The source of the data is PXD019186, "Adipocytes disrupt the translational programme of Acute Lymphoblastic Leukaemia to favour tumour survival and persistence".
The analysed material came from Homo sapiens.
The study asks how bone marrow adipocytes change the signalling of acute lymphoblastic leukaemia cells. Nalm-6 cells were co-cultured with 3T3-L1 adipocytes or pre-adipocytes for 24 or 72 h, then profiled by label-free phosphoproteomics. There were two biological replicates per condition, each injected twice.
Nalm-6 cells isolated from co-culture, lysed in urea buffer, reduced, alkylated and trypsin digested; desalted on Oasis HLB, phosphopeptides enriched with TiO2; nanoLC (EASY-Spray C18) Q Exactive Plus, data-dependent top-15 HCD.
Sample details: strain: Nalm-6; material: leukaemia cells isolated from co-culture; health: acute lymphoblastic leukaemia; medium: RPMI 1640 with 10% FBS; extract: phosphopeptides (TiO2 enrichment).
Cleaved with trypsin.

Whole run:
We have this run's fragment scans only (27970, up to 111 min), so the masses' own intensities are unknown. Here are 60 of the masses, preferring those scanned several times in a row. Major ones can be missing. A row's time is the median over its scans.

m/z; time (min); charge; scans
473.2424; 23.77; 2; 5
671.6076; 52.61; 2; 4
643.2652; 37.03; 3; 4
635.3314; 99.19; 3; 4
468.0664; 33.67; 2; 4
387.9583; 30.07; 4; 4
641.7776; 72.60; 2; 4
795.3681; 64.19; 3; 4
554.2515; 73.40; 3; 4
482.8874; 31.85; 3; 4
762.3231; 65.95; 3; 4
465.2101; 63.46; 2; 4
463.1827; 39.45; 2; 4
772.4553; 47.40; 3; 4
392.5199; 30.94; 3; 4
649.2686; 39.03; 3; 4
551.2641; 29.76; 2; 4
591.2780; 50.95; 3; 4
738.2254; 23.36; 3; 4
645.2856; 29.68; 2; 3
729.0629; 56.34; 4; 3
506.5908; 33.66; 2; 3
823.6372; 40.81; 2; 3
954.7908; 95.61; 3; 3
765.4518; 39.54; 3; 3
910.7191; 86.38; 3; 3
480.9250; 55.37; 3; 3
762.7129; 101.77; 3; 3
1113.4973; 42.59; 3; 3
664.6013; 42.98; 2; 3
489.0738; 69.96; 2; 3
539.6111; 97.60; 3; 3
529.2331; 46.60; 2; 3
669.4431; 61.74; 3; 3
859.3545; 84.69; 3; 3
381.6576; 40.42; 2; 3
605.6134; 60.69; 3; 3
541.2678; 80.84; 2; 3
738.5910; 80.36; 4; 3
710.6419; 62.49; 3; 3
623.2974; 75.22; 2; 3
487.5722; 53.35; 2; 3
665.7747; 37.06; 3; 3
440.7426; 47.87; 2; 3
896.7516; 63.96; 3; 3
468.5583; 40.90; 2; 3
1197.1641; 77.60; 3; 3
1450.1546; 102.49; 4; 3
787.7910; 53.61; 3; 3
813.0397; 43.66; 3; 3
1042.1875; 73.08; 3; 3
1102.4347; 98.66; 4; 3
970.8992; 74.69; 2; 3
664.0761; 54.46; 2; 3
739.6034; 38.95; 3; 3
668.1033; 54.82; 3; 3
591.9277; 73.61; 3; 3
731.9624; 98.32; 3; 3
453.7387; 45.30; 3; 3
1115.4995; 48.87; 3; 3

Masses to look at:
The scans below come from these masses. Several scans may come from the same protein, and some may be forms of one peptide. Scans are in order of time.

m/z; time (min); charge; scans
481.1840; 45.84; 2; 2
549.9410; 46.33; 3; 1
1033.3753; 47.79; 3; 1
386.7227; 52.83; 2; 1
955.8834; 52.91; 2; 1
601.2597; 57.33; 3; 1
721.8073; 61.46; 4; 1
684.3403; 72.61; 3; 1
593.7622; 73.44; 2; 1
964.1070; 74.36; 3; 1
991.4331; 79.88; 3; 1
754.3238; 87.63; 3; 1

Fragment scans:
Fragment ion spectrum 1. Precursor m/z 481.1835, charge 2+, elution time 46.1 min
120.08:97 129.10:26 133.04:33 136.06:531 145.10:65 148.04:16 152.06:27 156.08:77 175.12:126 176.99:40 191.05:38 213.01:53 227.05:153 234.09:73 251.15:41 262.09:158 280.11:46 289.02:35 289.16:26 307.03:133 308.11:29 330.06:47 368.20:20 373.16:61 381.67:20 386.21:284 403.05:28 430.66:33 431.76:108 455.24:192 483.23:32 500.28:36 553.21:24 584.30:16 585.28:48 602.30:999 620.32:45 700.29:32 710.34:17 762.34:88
Proposed sequence: TC[+57.0215]FS[+79.9663]PNR
Posterior probability: 0.99
Peak labels: 175.12 y1, 289.16 y2, 386.21 y3, 553.21 y4, 700.29 y5, 430.66 y6^2, 262.09 b2, 368.20 y3-H2O, 455.24 y4-H3PO4, 602.30 y5-H3PO4, 762.34 y6-H3PO4, 381.67 y6-H3PO4^2, 234.09 a2, 280.11 int C[+57.0215]F-CO, 308.11 int C[+57.0215]F, 120.08 Imm-F, 133.04 Imm-C(cam)

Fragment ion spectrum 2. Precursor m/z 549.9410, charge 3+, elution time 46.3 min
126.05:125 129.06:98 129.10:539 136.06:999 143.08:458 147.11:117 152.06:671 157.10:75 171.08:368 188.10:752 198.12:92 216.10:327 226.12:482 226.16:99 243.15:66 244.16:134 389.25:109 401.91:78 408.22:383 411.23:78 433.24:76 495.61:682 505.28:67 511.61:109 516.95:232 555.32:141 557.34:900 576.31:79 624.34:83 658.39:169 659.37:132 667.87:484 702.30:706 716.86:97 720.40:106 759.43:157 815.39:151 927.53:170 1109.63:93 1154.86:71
Proposed sequence: NTPQLS[+79.9663]PATTPANKK
Posterior probability: 0.99
Peak labels: 147.11 y1, 389.25 y3, 557.34 y5, 658.39 y6, 759.43 y7, 927.53 y9, 716.86 y13^2, 216.10 b2, 129.10 y1-H2O, 1109.63 y11-H3PO4, 555.32 y11-H3PO4^2, 667.87 y13-H3PO4^2, 188.10 a2, 411.23 int PANK

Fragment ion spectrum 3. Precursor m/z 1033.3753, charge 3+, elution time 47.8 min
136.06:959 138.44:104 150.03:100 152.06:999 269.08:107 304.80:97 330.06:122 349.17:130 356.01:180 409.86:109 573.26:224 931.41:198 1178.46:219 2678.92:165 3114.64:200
Proposed sequence: DSGNNS[+79.9663]GDQATEEEEGGYSC[+57.0215]GTAESHDSK
Posterior probability: 0.20
Close rivals: DS[+79.9663]GNNSGDQATEEEEGGYSC[+57.0215]GTAESHDSK (0.20); DSGNNSGDQAT[+79.9663]EEEEGGYSC[+57.0215]GTAESHDSK (0.10)
The site of the modification is ambiguous.
Peak labels (first sequence): 349.17 y3, 573.26 y5, 931.41 y9, 1178.46 y11

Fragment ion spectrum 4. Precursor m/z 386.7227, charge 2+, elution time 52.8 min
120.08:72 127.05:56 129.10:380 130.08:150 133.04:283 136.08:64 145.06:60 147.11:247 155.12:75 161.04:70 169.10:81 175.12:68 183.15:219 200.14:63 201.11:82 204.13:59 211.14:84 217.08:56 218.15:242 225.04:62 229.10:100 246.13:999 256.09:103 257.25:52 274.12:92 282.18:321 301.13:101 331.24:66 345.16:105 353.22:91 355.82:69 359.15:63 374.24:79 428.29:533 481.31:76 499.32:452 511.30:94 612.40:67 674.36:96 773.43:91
Proposed sequence: MAAAPALK
Posterior probability: 0.60
Peak labels: 147.11 y1, 331.24 y3, 428.29 y4, 499.32 y5, 274.12 b3, 345.16 b4, 129.10 y1-H2O, 130.08 y1-NH3, 246.13 a3, 169.10 int AP, 282.18 int PAL, 353.22 int APAL

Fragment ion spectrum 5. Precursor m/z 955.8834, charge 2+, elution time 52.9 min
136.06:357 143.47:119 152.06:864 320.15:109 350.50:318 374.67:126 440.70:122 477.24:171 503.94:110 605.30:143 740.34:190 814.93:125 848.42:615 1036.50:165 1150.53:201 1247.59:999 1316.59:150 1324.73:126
Proposed sequence: MSDYS[+79.9663]PNSTGSVQNTSR
Posterior probability: 0.90
Close rivals: MS[+79.9663]DYSPNSTGSVQNTSR (0.05)
The site of the modification is ambiguous.
Peak labels (first sequence): 477.24 y4, 605.30 y5, 848.42 y8, 1036.50 y10, 1150.53 y11, 1247.59 y12, 1316.59 y13-H3PO4, 740.34 y14-H3PO4^2

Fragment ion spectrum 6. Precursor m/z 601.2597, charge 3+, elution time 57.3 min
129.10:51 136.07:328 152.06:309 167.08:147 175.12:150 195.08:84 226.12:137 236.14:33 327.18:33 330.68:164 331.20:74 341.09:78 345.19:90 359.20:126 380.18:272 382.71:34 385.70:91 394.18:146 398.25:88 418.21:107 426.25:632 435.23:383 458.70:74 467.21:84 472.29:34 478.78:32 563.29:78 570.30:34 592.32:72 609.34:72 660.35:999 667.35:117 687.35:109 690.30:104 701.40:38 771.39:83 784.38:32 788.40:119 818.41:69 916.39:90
Proposed sequence: RTS[+79.9663]VPS[+79.9663]PEQPQPYR
Posterior probability: 0.75
Close rivals: RT[+79.9663]SVPS[+79.9663]PEQPQPYR (0.25)
The site of the modification is ambiguous.
Peak labels (first sequence): 175.12 y1, 435.23 y3, 563.29 y4, 660.35 y5, 788.40 y6, 418.21 y3-NH3, 771.39 y6-NH3, 327.18 b3-H3PO4, 426.25 b4-H3PO4, 690.30 b6-H3PO4, 394.18 b7-H3PO4^2, 916.39 b8-H3PO4, 458.70 b8-H3PO4^2, 226.12 int QP

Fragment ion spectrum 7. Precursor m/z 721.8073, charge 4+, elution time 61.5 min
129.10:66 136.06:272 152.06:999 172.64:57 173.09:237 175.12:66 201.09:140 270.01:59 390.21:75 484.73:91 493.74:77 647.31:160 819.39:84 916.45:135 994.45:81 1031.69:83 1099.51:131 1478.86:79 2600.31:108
Proposed sequence: AETEEAAHSVSQEMSVNS[+79.9663]PTAQESQR selected as M+1
Posterior probability: 0.85
Peak labels: 175.12 y1, 390.21 y3, 647.31 y5, 819.39 y7, 916.45 y8, 201.09 b2, 1099.51 y10-H3PO4, 173.09 a2

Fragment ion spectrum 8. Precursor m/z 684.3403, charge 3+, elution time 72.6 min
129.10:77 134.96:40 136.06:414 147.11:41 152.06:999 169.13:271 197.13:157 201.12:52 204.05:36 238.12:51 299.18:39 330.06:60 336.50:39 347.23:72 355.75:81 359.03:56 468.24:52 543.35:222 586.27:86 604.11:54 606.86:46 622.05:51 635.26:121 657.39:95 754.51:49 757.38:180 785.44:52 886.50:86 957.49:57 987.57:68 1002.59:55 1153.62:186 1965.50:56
Proposed sequence: ASPVTTS[+79.9663]PTAATTQNPVLSK
Posterior probability: 0.40
Close rivals: AS[+79.9663]PVTTSPTAATTQNPVLSK (0.30); ASPVTTSPT[+79.9663]AATTQNPVLSK (0.05); ASPVTT[+79.9663]SPTAATTQNPVLSK (0.05)
The site of the modification is ambiguous.
Peak labels (first sequence): 147.11 y1, 347.23 y3, 543.35 y5, 657.39 y6, 785.44 y7, 886.50 y8, 129.10 y1-H2O, 238.12 b3-H2O

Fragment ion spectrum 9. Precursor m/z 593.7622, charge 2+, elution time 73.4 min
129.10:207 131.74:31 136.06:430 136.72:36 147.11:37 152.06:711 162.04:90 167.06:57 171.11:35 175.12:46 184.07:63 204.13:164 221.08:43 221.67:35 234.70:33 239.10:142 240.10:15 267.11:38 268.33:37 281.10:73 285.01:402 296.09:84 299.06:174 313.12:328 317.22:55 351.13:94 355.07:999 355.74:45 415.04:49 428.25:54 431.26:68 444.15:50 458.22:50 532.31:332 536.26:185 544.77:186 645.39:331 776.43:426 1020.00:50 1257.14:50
Proposed sequence: S[+79.9663]NEMITNLGK
Posterior probability: 0.99
Peak labels: 147.11 y1, 204.13 y2, 317.22 y3, 431.26 y4, 532.31 y5, 645.39 y6, 776.43 y7, 129.10 y1-H2O, 184.07 b2-H3PO4, 313.12 b3-H3PO4, 444.15 b4-H3PO4, 544.77 p-H3PO4^2

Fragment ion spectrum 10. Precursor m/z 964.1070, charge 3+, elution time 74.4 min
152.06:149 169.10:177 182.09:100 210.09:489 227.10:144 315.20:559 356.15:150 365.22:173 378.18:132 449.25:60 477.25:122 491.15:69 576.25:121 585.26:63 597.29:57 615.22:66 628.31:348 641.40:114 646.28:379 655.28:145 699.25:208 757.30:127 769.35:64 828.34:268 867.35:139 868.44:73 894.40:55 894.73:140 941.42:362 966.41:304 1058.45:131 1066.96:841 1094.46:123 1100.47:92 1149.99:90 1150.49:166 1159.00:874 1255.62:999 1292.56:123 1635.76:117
Proposed sequence: GRPSSSGTPREGPAGGTGGSGGPGGSLGS[+79.9663]RGR
Posterior probability: 0.30
Peak labels: none

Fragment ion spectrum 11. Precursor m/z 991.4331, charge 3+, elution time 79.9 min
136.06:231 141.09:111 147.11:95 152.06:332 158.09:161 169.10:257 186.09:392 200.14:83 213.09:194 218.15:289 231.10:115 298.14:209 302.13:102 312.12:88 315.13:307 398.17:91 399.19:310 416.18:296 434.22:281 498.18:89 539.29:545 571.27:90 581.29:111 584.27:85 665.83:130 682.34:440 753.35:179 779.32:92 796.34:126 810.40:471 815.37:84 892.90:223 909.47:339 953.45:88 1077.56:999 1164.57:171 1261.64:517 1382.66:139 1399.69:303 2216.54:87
Proposed sequence: NAETPAETPTTAEAC[+57.0215]S[+79.9663]PSPAVQTFSEAK
Posterior probability: 0.85
Close rivals: NAETPAET[+79.9663]PTTAEAC[+57.0215]SPSPAVQTFSEAK (0.10)
The site of the modification is ambiguous.
Peak labels (first sequence): 147.11 y1, 218.15 y2, 434.22 y4, 581.29 y5, 682.34 y6, 810.40 y7, 909.47 y8, 1077.56 y10, 539.29 y10^2, 1164.57 y11, 1261.64 y12, 186.09 b2, 315.13 b3, 416.18 b4, 584.27 b6, 200.14 y2-H2O, 665.83 y13-H3PO4^2, 398.17 b4-H2O, 796.34 b8-H2O, 158.09 a2, 169.10 int PA, 213.09 int ET-H2O, 231.10 int ET, 298.14 int PAE, 302.13 int AET, 399.19 int AETP, 571.27 int PTTAEA

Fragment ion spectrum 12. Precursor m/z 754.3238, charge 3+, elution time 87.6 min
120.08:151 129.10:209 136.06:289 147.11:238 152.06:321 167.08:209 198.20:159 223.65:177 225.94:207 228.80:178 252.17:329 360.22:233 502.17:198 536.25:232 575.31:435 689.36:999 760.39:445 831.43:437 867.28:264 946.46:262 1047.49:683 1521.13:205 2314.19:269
Proposed sequence: VSS[+79.9663]PLPS[+79.9663]PSAMTDAANSQAAAK
Posterior probability: 0.45
Close rivals: VSSPLPS[+79.9663]PS[+79.9663]AMTDAANSQAAAK (0.15); VS[+79.9663]SPLPS[+79.9663]PSAMTDAANSQAAAK (0.10); VSS[+79.9663]PLPSPS[+79.9663]AMTDAANSQAAAK (0.10)
The site of the modification is ambiguous.
Peak labels (first sequence): 147.11 y1, 360.22 y4, 575.31 y6, 689.36 y7, 760.39 y8, 831.43 y9, 946.46 y10, 1047.49 y11, 129.10 y1-H2O

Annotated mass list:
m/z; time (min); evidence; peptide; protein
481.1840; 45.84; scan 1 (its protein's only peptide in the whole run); TC[+57.0215]FS[+79.9663]PNR; EIF3F (rests on one peptide)
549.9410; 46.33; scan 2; NTPQLS[+79.9663]PATTPANKK; GAPVD1
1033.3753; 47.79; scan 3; DSGNNS[+79.9663]GDQATEEEEGGYSC[+57.0215]GTAESHDSK (only a guess); TGS1, if the peptide is right
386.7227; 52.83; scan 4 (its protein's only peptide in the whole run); MAAAPALK (uncertain); MAN2C1, if the peptide is right (rests on one peptide)
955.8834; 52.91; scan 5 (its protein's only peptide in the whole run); MSDYS[+79.9663]PNSTGSVQNTSR (site uncertain); TATDN2 (rests on one peptide)
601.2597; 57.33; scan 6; RTS[+79.9663]VPS[+79.9663]PEQPQPYR (site uncertain); DENND1A
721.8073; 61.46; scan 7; AETEEAAHSVSQEMSVNS[+79.9663]PTAQESQR selected as M+1; ZBTB40
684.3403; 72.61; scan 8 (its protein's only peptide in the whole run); ASPVTTS[+79.9663]PTAATTQNPVLSK (only a guess); LCOR, if the peptide is right (rests on one peptide)
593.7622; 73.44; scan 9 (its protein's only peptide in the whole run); S[+79.9663]NEMITNLGK; TRMT1L (rests on one peptide)
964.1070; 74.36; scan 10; GRPSSSGTPREGPAGGTGGSGGPGGSLGS[+79.9663]RGR (only a guess); -
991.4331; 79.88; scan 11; NAETPAETPTTAEAC[+57.0215]S[+79.9663]PSPAVQTFSEAK (site uncertain); ZBTB40
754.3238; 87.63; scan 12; VSS[+79.9663]PLPS[+79.9663]PSAMTDAANSQAAAK (only a guess); GATAD2B, if the peptide is right

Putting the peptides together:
- Scans 7 and 11: 2 peptides of Zinc finger and BTB domain-containing protein 40 (ZBTB40, Q9NUA8). These scans cover residues 173-226 of its 1239 residues.